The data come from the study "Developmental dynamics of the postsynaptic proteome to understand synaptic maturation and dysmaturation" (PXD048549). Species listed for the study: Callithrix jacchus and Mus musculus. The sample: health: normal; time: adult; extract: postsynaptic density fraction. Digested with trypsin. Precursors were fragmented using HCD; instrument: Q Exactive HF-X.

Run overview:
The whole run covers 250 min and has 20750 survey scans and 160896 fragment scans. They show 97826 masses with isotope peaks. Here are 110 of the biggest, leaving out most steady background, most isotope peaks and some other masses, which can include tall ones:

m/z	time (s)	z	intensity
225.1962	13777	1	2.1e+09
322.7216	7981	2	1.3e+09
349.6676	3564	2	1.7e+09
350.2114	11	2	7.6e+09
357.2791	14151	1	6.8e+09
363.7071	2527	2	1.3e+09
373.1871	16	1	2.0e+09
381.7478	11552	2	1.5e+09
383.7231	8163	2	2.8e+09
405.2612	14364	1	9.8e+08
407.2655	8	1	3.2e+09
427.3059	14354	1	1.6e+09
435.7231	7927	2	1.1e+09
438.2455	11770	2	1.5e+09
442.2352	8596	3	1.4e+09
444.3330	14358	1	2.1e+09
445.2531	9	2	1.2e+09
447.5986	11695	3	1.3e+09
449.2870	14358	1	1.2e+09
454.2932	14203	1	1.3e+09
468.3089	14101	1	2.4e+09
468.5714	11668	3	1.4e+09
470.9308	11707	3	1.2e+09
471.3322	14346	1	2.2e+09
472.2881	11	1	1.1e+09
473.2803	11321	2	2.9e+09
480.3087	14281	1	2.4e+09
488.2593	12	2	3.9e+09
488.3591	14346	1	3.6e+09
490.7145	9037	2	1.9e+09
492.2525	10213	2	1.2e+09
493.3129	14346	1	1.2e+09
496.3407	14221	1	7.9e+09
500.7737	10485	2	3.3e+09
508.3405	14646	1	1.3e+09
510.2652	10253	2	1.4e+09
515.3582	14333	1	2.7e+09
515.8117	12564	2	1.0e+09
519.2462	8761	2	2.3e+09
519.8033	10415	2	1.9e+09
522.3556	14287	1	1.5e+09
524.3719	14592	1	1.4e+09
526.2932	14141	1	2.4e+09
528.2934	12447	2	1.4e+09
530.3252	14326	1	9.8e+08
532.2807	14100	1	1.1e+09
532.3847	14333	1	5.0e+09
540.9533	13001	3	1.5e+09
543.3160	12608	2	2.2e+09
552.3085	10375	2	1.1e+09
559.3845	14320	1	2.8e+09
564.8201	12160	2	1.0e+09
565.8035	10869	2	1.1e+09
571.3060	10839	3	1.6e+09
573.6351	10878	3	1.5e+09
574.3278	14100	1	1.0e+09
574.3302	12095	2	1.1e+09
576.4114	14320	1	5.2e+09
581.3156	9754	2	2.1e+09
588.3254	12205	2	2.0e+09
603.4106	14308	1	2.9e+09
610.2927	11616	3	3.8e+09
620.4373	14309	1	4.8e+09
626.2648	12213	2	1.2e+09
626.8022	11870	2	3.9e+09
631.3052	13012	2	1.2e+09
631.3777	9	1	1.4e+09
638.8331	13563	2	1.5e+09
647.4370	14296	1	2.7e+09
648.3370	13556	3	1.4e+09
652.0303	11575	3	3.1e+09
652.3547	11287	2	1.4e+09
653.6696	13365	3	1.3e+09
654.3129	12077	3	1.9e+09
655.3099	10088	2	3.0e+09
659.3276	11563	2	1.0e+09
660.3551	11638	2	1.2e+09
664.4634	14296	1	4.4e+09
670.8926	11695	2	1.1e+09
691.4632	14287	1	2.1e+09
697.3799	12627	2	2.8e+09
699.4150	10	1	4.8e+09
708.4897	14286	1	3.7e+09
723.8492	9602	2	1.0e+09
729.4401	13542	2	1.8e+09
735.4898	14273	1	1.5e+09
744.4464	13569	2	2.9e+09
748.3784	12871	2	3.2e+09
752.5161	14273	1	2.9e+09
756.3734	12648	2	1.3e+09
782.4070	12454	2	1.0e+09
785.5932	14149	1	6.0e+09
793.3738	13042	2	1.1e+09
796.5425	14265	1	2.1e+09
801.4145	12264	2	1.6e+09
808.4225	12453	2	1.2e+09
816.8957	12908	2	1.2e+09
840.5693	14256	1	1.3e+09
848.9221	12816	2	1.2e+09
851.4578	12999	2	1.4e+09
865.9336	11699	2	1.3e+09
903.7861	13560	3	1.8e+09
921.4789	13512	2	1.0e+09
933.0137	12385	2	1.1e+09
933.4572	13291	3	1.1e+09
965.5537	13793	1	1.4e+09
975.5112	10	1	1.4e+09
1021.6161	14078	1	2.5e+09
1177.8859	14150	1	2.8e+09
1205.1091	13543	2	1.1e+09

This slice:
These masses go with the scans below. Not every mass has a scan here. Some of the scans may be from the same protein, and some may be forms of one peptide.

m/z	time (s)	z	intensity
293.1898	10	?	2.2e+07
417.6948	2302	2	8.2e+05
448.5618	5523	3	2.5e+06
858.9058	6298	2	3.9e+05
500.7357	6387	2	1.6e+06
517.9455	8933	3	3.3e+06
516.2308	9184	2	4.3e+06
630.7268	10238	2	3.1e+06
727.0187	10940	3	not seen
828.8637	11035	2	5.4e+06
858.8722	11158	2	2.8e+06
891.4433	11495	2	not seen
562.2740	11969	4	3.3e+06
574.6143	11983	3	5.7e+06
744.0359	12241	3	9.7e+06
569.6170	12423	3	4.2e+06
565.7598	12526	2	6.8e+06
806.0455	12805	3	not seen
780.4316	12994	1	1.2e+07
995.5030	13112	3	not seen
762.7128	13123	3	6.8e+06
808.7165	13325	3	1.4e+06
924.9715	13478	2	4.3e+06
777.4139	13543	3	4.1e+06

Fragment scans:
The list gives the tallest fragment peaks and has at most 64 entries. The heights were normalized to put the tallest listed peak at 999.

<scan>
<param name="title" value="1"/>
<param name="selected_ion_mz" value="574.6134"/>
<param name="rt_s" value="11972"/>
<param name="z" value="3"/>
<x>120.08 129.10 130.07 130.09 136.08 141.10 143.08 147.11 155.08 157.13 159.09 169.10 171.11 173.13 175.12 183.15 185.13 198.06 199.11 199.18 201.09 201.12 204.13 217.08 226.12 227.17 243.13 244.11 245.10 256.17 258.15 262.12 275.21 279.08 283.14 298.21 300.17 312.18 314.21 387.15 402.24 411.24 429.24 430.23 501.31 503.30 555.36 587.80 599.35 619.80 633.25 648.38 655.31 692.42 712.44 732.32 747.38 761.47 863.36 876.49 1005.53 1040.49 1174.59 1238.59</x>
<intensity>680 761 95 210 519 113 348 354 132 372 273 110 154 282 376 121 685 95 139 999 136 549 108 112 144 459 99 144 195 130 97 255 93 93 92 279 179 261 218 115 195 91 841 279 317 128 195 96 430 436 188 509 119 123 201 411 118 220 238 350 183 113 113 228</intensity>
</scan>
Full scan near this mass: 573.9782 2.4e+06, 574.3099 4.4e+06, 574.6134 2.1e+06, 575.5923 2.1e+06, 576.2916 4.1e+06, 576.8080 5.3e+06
Best candidate: KDC[Carboxymethyl]EVVMM[Oxidation]IGLPGAGK (confidence 0.95)
Peak annotations:
129.10,y1-H2O
130.09,y1-NH3
147.11,y1
204.13,y2
226.12,b2-H2O
258.15,y3-NH3
283.14,PGAG internal
429.24,y5
430.23,y9++
599.35,y7
633.25,b5
712.44,y8
732.32,b6
863.36,b7

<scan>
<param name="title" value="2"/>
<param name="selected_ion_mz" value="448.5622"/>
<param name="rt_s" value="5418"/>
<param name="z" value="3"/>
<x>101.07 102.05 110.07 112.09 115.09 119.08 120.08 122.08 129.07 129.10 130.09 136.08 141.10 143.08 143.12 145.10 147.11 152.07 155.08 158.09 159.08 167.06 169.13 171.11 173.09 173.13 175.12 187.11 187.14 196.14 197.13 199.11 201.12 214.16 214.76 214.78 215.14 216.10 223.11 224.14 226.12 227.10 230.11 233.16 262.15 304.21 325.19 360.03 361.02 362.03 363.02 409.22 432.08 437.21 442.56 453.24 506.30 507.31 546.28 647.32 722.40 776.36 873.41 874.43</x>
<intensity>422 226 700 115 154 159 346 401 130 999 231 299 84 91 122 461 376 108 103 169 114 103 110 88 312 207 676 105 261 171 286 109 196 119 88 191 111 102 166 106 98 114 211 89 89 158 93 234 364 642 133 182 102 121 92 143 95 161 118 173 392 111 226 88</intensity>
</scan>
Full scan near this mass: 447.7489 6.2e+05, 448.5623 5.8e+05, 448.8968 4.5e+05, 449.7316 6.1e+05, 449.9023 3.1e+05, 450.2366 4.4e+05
Best candidate: QLTQPETHFSR (confidence 0.99)
Peak annotations:
101.07,a1
102.05,imm E
110.07,imm H
112.09,imm R-NH3
120.08,imm F
158.09,y1-NH3
175.12,y1
214.16,a2
224.14,b2-H2O
262.15,y2
325.19,b3-H2O
409.22,y3
437.21,y7++
442.56,precursor-H2O+++
453.24,b4-H2O
546.28,y4
647.32,y5
776.36,y6
873.41,y7

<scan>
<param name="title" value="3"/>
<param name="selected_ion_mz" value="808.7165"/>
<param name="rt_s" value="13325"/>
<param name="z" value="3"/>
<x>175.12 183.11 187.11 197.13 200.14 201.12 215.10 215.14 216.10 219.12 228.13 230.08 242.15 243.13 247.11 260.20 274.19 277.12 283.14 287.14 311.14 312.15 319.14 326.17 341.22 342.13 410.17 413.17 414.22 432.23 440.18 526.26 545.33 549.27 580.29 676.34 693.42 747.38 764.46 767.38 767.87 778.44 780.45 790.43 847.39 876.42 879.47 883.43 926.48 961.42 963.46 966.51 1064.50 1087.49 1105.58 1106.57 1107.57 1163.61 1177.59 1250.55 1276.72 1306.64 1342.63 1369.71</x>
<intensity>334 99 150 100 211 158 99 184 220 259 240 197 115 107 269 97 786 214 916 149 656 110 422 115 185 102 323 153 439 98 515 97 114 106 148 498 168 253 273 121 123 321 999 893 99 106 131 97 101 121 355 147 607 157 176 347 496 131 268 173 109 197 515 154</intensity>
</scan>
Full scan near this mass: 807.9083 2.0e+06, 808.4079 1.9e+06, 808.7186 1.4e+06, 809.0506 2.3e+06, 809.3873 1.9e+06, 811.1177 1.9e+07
Best candidate: SQYGLPEDAIVYC[Carboxymethyl]NFNQLYK via the M+1 peak (confidence 0.75)
Peak annotations:
216.10,b2
549.27,b5
767.38,y12++
926.48,y7
961.42,b9
1087.49,y8
1250.55,y9

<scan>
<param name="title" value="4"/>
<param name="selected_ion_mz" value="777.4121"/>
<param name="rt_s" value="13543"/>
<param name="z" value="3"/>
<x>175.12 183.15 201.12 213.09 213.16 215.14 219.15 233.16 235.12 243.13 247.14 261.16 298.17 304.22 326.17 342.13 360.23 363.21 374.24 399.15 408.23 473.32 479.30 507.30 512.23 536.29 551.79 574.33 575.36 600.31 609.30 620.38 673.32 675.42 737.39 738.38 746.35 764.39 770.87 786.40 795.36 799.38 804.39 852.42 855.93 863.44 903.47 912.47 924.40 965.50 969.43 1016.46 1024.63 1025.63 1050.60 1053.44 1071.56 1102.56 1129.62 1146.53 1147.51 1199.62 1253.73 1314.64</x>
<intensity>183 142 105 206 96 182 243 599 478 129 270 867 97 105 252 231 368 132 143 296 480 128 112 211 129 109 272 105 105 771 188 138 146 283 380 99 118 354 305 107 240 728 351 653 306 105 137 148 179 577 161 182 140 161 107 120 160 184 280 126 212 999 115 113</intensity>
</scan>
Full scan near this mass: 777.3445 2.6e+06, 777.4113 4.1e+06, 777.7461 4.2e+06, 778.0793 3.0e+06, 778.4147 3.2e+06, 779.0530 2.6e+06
Best candidate: FLFVLLGPEDPHIDYTQLGR (confidence 0.99)
Peak annotations:
175.12,y1
213.09,DP internal
213.16,VL internal
219.15,FV-CO internal
233.16,a2
235.12,PH internal
247.14,FV internal
261.16,b2
342.13,PED internal
360.23,LFV internal
399.15,GPED internal
408.23,b3
479.30,a4
507.30,b4
551.79,y9++
574.33,y5
600.31,y10++
620.38,b5
737.39,y6
770.87,y13++
799.38,y14++
852.42,y7
855.93,y15++
903.47,y16-H2O++
912.47,y16++
965.50,y8
1102.56,y9
1199.62,y10
1314.64,y11

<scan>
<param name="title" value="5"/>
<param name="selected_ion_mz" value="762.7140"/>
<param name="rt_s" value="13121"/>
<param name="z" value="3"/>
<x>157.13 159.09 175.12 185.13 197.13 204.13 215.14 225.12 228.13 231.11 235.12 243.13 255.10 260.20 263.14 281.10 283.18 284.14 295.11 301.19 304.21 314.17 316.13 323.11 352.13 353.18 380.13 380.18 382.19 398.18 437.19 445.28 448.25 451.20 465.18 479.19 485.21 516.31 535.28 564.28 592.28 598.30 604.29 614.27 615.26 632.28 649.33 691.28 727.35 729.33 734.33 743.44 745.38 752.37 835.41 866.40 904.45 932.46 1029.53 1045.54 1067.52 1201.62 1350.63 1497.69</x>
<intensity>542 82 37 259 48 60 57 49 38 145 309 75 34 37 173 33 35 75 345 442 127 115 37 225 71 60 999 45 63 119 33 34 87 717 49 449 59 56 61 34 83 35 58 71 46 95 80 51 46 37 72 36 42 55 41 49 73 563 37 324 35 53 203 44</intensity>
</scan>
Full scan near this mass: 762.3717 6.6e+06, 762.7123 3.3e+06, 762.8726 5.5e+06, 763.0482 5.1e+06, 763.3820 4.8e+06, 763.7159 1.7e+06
Best candidate: AIELQPHFPDAYC[Carboxymethyl]NLANALK (confidence 0.99)
Peak annotations:
157.13,a2
185.13,b2
260.20,y2
314.17,b3
445.28,y4
516.31,y5
743.44,y7
866.40,y15++
904.45,y8
1067.52,y9
1350.63,y12
1497.69,y13

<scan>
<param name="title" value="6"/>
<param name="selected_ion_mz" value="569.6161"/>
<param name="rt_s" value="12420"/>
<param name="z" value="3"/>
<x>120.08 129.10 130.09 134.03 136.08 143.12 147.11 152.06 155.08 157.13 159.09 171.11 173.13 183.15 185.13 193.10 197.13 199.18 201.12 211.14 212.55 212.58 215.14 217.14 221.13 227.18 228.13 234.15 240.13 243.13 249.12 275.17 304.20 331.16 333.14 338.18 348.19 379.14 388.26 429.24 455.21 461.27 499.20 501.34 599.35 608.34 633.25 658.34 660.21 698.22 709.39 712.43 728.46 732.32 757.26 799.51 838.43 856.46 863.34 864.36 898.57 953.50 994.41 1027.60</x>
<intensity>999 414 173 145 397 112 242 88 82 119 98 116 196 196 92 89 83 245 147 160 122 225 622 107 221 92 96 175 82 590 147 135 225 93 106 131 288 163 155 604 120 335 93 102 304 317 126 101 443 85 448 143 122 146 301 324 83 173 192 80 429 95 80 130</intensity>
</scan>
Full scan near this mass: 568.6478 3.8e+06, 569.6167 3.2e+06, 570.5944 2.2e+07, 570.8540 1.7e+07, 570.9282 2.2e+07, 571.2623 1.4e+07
Best candidate: KDC[Carboxymethyl]EVVMMIGLPGAGK via the M+1 peak (confidence 0.90)
Peak annotations:
129.10,y1-H2O
130.09,y1-NH3
147.11,y1
275.17,y3
429.24,y5
599.35,y7
633.25,b5
712.43,y8
732.32,b6
994.41,b8

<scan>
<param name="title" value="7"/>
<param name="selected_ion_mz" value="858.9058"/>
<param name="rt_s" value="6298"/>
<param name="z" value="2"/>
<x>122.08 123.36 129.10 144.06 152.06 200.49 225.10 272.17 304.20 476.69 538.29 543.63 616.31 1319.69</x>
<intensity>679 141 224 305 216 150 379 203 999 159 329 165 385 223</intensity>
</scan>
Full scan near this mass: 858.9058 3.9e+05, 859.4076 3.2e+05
Best candidate: HSFDTKDGLVPC[Carboxymethyl]SPR (confidence 0.60)
Peak annotations:
225.10,b2
272.17,y2

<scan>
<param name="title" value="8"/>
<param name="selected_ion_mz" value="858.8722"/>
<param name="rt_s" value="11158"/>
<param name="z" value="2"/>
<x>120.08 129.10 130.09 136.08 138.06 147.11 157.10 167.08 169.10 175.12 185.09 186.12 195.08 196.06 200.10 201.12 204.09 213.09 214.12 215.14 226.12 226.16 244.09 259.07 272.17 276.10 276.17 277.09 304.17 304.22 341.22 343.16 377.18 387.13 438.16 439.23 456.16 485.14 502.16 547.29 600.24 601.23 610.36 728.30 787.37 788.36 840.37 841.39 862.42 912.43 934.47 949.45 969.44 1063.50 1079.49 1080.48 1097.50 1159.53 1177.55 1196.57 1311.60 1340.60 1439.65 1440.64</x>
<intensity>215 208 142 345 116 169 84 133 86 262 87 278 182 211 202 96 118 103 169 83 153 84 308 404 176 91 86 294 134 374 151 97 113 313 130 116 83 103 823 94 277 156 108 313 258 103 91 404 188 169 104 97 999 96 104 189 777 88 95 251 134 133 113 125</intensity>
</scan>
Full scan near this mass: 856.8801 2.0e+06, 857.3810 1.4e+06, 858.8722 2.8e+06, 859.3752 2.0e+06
Best candidate: EM[Oxidation]QDVQGALQC[Carboxymethyl]YTR via the M+1 peak (confidence 0.99)
Peak annotations:
136.08,imm Y
175.12,y1
213.09,b2-CH4SO
244.09,QD internal
259.07,b2-H2O
276.10,M[Oxidation]Q internal
276.17,y2
277.09,b2
343.16,QDV internal
387.13,b3-H2O
439.23,y3
502.16,b4-H2O
600.24,y4
601.23,b5-H2O
728.30,y5
841.39,y6
912.43,y7
969.44,y8
1079.49,y9-H2O
1080.48,y9-NH3
1097.50,y9
1196.57,y10
1311.60,y11
1439.65,y12
1440.64,y12 iso1

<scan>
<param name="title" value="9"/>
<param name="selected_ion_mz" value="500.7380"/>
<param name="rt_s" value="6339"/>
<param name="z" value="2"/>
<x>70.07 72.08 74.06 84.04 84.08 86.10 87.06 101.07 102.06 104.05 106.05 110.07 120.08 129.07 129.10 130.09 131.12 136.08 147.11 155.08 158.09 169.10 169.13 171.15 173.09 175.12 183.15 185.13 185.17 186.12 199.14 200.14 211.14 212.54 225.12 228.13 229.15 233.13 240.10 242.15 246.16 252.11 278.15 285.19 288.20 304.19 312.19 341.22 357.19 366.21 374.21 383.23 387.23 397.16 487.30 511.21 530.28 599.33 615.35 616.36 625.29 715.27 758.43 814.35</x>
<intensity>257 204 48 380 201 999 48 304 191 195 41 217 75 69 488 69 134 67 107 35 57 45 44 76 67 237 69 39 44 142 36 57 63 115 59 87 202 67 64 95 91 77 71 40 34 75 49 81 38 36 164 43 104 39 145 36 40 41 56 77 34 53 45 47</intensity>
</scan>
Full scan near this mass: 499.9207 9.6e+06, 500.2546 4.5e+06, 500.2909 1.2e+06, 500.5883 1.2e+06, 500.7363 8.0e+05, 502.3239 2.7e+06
Best candidate: GKVC[Carboxymethyl]FEMK via the M+1 peak (confidence 0.45)
Peak annotations:
72.08,imm V
84.04,imm E-H2O
84.08,imm K-NH3
102.06,imm E
104.05,imm M
120.08,imm F
129.10,y1-H2O
130.09,y1-NH3
147.11,y1
169.10,b2-NH3
186.12,b2
278.15,y2
285.19,b3
715.27,y5
814.35,y6

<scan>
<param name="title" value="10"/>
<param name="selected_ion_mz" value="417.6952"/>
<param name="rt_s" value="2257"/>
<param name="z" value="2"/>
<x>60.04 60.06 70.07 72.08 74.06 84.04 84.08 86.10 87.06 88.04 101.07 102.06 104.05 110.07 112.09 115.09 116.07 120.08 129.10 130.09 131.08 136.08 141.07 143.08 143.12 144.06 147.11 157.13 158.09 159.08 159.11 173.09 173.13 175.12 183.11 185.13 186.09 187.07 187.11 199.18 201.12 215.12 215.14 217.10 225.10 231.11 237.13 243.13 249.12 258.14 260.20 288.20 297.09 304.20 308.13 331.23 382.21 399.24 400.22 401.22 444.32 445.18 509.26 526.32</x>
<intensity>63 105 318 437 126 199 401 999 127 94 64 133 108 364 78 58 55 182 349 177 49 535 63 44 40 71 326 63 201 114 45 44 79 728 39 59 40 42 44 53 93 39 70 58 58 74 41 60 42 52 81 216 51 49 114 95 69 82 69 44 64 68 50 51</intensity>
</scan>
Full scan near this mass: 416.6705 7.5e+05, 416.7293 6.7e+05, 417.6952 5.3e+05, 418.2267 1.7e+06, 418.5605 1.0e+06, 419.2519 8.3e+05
Best candidate: not identified

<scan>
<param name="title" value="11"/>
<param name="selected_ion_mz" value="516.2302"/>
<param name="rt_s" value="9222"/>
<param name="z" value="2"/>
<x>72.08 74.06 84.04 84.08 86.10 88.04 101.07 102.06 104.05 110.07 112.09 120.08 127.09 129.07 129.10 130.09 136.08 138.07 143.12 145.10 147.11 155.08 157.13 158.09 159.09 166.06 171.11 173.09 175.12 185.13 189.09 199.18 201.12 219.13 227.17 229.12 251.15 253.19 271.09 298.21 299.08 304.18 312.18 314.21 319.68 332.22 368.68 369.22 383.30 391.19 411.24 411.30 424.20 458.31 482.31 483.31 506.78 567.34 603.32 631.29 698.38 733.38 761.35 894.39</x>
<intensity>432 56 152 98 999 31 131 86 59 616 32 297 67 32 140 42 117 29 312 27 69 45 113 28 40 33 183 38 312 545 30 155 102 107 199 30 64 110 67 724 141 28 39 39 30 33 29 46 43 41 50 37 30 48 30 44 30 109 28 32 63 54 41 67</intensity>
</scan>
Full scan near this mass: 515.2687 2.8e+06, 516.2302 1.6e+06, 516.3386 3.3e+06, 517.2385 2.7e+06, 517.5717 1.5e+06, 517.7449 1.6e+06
Best candidate: HC[Carboxymethyl]MQLWR (confidence 0.85)
Peak annotations:
84.04,imm Q-NH3
86.10,imm L/I
101.07,imm Q
104.05,imm M
110.07,imm H
112.09,imm R-NH3
158.09,y1-NH3
159.09,imm W
175.12,y1
271.09,a2
299.08,b2
733.38,y5
894.39,y6

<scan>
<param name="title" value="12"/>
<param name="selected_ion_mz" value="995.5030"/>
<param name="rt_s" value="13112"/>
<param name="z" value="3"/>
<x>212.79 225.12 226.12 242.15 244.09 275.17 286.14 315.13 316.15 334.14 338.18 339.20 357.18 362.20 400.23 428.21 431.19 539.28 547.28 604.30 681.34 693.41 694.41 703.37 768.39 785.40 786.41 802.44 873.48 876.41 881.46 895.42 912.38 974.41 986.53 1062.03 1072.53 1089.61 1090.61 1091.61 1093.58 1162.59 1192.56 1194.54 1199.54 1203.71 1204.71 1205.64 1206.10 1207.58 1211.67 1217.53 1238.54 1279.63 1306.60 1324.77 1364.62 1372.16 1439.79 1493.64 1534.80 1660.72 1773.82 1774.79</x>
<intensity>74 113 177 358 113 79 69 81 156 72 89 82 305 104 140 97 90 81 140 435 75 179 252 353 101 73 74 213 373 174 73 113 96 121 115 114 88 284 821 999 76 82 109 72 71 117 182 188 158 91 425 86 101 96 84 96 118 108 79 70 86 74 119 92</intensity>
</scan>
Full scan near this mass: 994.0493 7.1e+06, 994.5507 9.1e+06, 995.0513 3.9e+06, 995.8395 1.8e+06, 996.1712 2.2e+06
Best candidate: LQDAFSSIGQSC[Carboxymethyl]HLDLPQIAVVGGQSAGK (confidence 0.99)
Peak annotations:
225.12,b2-NH3
242.15,b2
275.17,y3
315.13,QDA internal
334.14,DAF internal
339.20,LPQ internal
357.18,b3
362.20,y4
547.28,y6
604.30,y7
703.37,y8
802.44,y9
873.48,y10
1062.03,y21++
1211.67,y13
1372.16,y27++
1439.79,y15
1660.72,b15
1773.82,b16
Likely co-fragmented peptide: ADVAVESLIPGLEPPVPQR/2 at m/z 994.05, with b3 286.14, y3 400.23, y6 693.41, b8 785.40, y10 1089.61

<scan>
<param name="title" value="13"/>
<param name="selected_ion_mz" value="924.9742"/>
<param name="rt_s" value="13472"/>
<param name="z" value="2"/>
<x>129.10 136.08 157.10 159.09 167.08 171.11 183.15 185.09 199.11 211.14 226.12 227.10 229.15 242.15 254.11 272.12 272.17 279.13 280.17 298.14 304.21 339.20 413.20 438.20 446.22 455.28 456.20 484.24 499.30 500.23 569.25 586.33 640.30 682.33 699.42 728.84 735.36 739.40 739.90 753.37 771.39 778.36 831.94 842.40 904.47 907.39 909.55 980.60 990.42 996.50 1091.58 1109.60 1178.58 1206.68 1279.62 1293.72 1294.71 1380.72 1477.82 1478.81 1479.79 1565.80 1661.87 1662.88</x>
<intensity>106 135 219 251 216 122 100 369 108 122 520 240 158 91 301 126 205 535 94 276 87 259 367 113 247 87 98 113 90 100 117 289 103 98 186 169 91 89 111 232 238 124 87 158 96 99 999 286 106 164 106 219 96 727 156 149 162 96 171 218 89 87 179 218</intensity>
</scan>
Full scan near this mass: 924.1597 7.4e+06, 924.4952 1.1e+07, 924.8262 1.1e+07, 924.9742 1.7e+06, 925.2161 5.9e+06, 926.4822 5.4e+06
Best candidate: VAASQLTC[Carboxymethyl]LGC[Carboxymethyl]LELIAK (confidence 0.90)
Peak annotations:
129.10,y1-H2O
171.11,b2
242.15,b3
904.47,y8
1178.58,y10
1279.62,y11

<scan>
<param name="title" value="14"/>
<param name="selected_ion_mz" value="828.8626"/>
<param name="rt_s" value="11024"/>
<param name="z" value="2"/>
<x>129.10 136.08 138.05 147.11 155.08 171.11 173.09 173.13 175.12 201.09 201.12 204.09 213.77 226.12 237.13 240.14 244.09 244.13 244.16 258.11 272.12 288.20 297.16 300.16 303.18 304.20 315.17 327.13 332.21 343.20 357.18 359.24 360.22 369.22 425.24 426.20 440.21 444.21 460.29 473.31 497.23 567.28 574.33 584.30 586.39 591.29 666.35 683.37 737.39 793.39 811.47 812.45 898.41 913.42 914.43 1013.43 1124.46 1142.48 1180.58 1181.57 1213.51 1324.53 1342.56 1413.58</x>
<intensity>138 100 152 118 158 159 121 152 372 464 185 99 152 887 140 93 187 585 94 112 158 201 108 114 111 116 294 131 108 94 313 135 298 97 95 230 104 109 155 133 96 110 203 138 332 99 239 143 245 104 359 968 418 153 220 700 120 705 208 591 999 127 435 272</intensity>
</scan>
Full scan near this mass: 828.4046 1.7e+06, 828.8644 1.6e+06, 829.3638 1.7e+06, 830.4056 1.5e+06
Best candidate: GSVAEAEDC[Carboxymethyl]YNTALR (confidence 0.99)
Peak annotations:
136.08,imm Y
155.08,TA-H2O internal
171.11,VA internal
173.09,TA internal
175.12,y1
201.09,AE internal
226.12,b3-H2O
244.13,b3
272.12,AEA internal
288.20,y2
297.16,b4-H2O
300.16,VAE internal
315.17,b4
359.24,y3
426.20,b5-H2O
444.21,b5
460.29,y4
497.23,b6-H2O
574.33,y5
737.39,y6
898.41,y7
1013.43,y8
1124.46,y9-H2O
1142.48,y9
1213.51,y10
1324.53,y11-H2O
1342.56,y11
1413.58,y12

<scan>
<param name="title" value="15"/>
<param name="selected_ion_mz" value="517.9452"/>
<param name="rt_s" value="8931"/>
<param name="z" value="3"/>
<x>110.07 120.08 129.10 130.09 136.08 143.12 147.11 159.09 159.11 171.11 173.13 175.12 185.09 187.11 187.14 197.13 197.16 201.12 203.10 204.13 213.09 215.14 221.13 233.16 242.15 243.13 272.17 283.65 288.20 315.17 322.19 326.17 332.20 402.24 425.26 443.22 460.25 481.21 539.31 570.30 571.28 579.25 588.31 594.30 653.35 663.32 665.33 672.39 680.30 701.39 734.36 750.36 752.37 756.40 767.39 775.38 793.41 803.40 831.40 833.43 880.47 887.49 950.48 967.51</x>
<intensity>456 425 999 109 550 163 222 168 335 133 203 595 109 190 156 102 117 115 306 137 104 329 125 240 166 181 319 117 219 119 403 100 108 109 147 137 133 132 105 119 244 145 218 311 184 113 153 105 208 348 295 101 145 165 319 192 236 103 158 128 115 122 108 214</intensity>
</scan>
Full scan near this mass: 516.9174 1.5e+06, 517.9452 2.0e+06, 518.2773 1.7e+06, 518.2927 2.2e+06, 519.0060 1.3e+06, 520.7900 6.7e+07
Best candidate: AAHSNLASVLQQQGK (confidence 0.99)
Peak annotations:
110.07,imm H
129.10,y1-H2O
130.09,y1-NH3
147.11,y1
187.11,y2-NH3
204.13,y2
315.17,y3-NH3
332.20,y3
443.22,y4-NH3
460.25,y4
481.21,b5
571.28,y5-NH3
588.31,y5
594.30,b6
665.33,b7
701.39,y6
734.36,b8-H2O
752.37,b8
833.43,b9-H2O
887.49,y8

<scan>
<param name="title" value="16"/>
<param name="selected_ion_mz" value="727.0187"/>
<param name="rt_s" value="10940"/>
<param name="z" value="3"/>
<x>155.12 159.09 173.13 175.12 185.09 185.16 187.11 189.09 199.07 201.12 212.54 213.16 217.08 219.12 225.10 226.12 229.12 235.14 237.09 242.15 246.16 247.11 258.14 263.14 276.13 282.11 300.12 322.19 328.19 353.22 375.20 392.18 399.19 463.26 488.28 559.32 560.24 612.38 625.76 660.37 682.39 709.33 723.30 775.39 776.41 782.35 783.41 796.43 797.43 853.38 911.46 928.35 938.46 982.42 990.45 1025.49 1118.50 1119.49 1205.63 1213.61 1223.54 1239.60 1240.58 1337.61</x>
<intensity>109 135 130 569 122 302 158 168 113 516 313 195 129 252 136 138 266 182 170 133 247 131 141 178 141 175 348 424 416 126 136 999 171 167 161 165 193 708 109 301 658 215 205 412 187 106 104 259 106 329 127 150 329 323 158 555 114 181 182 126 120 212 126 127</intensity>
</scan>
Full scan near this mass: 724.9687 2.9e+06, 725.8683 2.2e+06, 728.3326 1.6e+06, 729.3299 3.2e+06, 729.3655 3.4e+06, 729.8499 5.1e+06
Best candidate: DTTVISHSPNTSYDTALEAR via the M+1 peak (confidence 0.90)
Peak annotations:
175.12,y1
189.09,a2
199.07,b2-H2O
217.08,b2
246.16,y2
300.12,b3-H2O
375.20,y3
399.19,b4-H2O
488.28,y4
559.32,y5
660.37,y6
775.39,y7
938.46,b9
1025.49,y9
1223.54,b12-NH3
1240.58,b12

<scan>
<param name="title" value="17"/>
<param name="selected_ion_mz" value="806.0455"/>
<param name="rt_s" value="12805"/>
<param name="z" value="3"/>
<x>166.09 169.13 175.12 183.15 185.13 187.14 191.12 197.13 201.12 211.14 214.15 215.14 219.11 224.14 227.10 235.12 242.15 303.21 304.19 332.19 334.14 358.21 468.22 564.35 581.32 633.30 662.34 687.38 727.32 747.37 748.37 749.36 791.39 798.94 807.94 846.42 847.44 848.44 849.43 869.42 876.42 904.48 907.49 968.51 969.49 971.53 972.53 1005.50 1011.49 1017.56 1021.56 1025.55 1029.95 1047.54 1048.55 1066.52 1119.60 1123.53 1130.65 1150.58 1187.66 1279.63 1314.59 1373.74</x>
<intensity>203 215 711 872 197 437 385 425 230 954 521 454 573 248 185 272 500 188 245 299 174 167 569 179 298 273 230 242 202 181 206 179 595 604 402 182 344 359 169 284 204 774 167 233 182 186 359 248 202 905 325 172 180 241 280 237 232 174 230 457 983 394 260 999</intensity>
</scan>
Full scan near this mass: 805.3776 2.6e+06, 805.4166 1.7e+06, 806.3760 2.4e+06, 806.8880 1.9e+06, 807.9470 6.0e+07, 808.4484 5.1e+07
Best candidate: PLFPHVLC[Carboxymethyl]HNC[Carboxymethyl]AVEFNFGQK (confidence 0.25)
Peak annotations:
183.15,a2
211.14,b2
332.19,y3
358.21,b3
869.42,y7
1029.95,y17++
1314.59,y11

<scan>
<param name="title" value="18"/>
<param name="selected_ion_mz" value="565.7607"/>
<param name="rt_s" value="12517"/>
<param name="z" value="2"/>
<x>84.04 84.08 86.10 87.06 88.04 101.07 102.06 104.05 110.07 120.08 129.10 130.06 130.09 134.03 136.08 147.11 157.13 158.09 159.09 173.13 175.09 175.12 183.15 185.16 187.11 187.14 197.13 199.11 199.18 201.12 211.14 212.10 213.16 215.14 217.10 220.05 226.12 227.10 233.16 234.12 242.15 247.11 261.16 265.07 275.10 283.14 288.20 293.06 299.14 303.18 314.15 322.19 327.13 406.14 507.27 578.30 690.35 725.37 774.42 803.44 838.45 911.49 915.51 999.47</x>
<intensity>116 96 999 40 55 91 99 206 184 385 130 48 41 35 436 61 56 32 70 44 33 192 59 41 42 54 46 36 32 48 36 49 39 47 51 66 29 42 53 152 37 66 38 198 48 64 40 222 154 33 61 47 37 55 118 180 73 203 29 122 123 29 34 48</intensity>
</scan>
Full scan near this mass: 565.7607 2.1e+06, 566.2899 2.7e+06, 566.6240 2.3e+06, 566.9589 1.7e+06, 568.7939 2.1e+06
Best candidate: MC[Carboxymethyl]LFAGFQR (confidence 0.99)
Peak annotations:
84.04,imm Q-NH3
86.10,imm L/I
101.07,imm Q
104.05,imm M
120.08,imm F
158.09,y1-NH3
175.12,y1
233.16,LF-CO internal
247.11,C[Carboxymethyl]L-CO internal
261.16,LF internal
265.07,a2
275.10,C[Carboxymethyl]L internal
293.06,b2
303.18,y2
406.14,b3
507.27,y4
578.30,y5
725.37,y6
838.45,y7
999.47,y8

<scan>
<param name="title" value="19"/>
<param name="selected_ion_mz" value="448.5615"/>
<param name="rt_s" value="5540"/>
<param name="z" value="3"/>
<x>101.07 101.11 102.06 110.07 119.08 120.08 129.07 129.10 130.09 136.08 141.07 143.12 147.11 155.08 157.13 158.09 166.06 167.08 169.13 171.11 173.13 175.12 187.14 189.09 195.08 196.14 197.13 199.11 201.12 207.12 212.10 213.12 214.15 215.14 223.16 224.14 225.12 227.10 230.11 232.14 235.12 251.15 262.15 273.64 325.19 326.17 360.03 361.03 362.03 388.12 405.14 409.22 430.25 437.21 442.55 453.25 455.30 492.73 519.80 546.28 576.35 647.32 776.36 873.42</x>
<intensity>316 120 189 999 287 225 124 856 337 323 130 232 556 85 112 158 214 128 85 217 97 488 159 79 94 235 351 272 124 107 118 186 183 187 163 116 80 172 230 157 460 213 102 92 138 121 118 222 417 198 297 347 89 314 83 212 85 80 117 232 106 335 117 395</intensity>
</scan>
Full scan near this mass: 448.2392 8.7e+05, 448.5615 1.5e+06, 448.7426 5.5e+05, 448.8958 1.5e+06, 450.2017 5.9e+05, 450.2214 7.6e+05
The same precursor as scan 2, but 2 min later. The peaks in common include that scan's y1, y2, y3, y4, y5, y6, y7 and y7++.
Best candidate: QLTQPETHFSR (confidence 0.99)
Peak annotations:
101.07,a1
102.06,imm E
110.07,imm H
120.08,imm F
158.09,y1-NH3
175.12,y1
214.15,a2
224.14,b2-H2O
225.12,b2-NH3
262.15,y2
273.64,y4++
325.19,b3-H2O
326.17,b3-NH3
409.22,y3
437.21,y7++
442.55,precursor-H2O+++
453.25,b4-H2O
492.73,y8-NH3++
546.28,y4
647.32,y5
776.36,y6
873.42,y7

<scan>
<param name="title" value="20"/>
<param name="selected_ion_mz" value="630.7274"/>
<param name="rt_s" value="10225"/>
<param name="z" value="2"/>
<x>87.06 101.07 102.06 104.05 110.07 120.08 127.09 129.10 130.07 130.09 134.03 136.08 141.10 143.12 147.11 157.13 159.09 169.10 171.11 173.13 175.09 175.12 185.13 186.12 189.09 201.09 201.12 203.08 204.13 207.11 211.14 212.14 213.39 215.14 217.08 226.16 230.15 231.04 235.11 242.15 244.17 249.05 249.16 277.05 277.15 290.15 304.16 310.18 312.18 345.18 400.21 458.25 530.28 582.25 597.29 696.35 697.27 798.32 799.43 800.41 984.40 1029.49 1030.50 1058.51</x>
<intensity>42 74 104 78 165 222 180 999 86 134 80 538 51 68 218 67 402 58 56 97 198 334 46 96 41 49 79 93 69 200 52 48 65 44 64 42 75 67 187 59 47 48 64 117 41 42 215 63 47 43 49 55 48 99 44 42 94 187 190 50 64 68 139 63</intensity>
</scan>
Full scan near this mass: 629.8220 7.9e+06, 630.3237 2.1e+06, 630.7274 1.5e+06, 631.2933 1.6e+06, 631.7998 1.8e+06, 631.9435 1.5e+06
Best candidate: C[Carboxymethyl]DWTDYDER (confidence 0.99)
Peak annotations:
102.06,imm E
134.03,a1
136.08,imm Y
159.09,imm W
175.12,y1
249.05,a2
277.05,b2
304.16,y2
582.25,y4
697.27,y5
798.32,y6
984.40,y7

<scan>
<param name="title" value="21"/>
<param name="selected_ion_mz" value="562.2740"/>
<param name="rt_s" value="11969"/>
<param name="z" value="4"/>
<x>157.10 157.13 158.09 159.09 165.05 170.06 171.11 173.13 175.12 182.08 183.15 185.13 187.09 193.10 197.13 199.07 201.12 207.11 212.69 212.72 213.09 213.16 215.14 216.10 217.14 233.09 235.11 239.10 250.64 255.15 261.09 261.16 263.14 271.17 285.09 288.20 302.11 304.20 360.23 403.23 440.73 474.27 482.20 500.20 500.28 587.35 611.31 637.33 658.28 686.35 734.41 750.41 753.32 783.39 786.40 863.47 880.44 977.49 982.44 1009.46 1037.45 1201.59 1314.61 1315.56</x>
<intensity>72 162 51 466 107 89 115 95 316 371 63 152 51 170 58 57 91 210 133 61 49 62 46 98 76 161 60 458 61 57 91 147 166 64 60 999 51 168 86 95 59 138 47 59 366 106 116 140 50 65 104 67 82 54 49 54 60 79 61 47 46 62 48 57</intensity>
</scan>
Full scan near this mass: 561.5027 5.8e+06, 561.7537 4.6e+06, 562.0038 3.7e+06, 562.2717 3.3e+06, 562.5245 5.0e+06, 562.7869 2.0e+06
Best candidate: IAVC[Carboxymethyl]DEDKLSHNEFIGEIR (confidence 0.99)
Peak annotations:
157.13,a2
158.09,y1-NH3
175.12,y1
185.13,b2
271.17,y2-NH3
288.20,y2
474.27,y4
587.35,y5
734.41,y6
863.47,y7
977.49,y8
1201.59,y10
Likely co-fragmented peptide: SQHERDPWYDWDQPDLR/4 at m/z 561.50, with b2 216.10, y3 403.23, b4 482.20, y4 500.28, b6 753.32

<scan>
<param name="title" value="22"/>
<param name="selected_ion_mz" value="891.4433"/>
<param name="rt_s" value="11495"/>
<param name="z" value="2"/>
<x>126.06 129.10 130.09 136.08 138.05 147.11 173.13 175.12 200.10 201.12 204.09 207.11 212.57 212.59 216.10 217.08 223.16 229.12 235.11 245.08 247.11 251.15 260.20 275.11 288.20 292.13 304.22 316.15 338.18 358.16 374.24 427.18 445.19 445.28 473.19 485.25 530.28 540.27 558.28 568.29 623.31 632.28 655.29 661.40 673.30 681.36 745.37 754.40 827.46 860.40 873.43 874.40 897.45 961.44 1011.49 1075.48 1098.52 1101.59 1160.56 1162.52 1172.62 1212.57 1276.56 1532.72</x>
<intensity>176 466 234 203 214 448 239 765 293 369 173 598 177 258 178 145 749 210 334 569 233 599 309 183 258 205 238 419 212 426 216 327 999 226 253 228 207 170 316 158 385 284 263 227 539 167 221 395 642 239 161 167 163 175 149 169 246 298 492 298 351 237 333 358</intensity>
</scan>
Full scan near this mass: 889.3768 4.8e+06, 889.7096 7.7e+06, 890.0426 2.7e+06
Best candidate: LC[Carboxymethyl]PTHADSLNNLANIK (confidence 0.90)
Peak annotations:
129.10,y1-H2O
130.09,y1-NH3
147.11,y1
247.11,a2
260.20,y2
275.11,b2
374.24,y3
445.28,y4
754.40,y14++
1101.59,y10
1172.62,y11
Likely co-fragmented peptide: SFGSQNSNTDIM[Oxidation]FYR/2 at m/z 891.89, with y1 175.12, b2 235.11, b3 292.13, y2 338.18, y3 485.25, y4 632.28, y5 745.37, y6 860.40, y7 961.44, y8 1075.48, y9 1162.52, y10 1276.56

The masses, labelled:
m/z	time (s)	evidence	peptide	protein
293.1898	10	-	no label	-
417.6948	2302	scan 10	no label	-
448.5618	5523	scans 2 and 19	QLTQPETHFSR	ADF-H domain-containing protein (F7H3P4)
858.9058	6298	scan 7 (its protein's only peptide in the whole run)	HSFDTKDGLVPC[Carboxymethyl]SPR (uncertain)	Ankrd48, if the peptide is right (rests on one peptide)
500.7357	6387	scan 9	GKVC[Carboxymethyl]FEMK via the M+1 peak (only a guess)	Hnrnpu, if the peptide is right
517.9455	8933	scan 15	AAHSNLASVLQQQGK	OGT
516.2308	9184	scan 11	HC[Carboxymethyl]MQLWR	OGT
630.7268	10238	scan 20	C[Carboxymethyl]DWTDYDER	OGT
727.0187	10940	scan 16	DTTVISHSPNTSYDTALEAR via the M+1 peak	-
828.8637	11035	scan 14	GSVAEAEDC[Carboxymethyl]YNTALR	OGT
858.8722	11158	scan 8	EM[Oxidation]QDVQGALQC[Carboxymethyl]YTR via the M+1 peak	OGT
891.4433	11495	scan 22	LC[Carboxymethyl]PTHADSLNNLANIK	OGT
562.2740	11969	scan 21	IAVC[Carboxymethyl]DEDKLSHNEFIGEIR	DOC2A
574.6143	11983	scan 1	KDC[Carboxymethyl]EVVMM[Oxidation]IGLPGAGK	Hnrnpu
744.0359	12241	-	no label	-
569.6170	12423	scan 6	KDC[Carboxymethyl]EVVMMIGLPGAGK via the M+1 peak	Hnrnpu
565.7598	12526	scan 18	MC[Carboxymethyl]LFAGFQR	Hnrnpu
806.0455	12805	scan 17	PLFPHVLC[Carboxymethyl]HNC[Carboxymethyl]AVEFNFGQK (only a guess)	Hnrnpu, if the peptide is right
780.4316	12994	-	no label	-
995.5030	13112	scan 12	LQDAFSSIGQSC[Carboxymethyl]HLDLPQIAVVGGQSAGK	DNM2
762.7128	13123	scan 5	AIELQPHFPDAYC[Carboxymethyl]NLANALK	OGT
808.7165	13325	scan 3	SQYGLPEDAIVYC[Carboxymethyl]NFNQLYK via the M+1 peak (uncertain)	OGT, if the peptide is right
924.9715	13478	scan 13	VAASQLTC[Carboxymethyl]LGC[Carboxymethyl]LELIAK	OGT
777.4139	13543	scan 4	FLFVLLGPEDPHIDYTQLGR	SLC4A1

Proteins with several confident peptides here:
- Scans 1, 6 and 18: 2 peptides of Heterogeneous nuclear ribonucleoprotein U (Hnrnpu, Q8VEK3, Mus musculus). These scans cover residues 471-486 and 569-577 of its 800 residues. Scans 9 and 17 may belong here too.
- Scans 5, 8, 11, 13, 14, 15, 20 and 22: 8 peptides of UDP-N-acetylglucosamine--peptide N-acetylglucosaminyltransferase 110 kDa subunit (OGT, F7G0L9). These scans cover residues 43-49, 285-304, 307-337, 362-376, 407-420, 477-485 and 955-971 of its 1046 residues. Scan 3 may belong here too.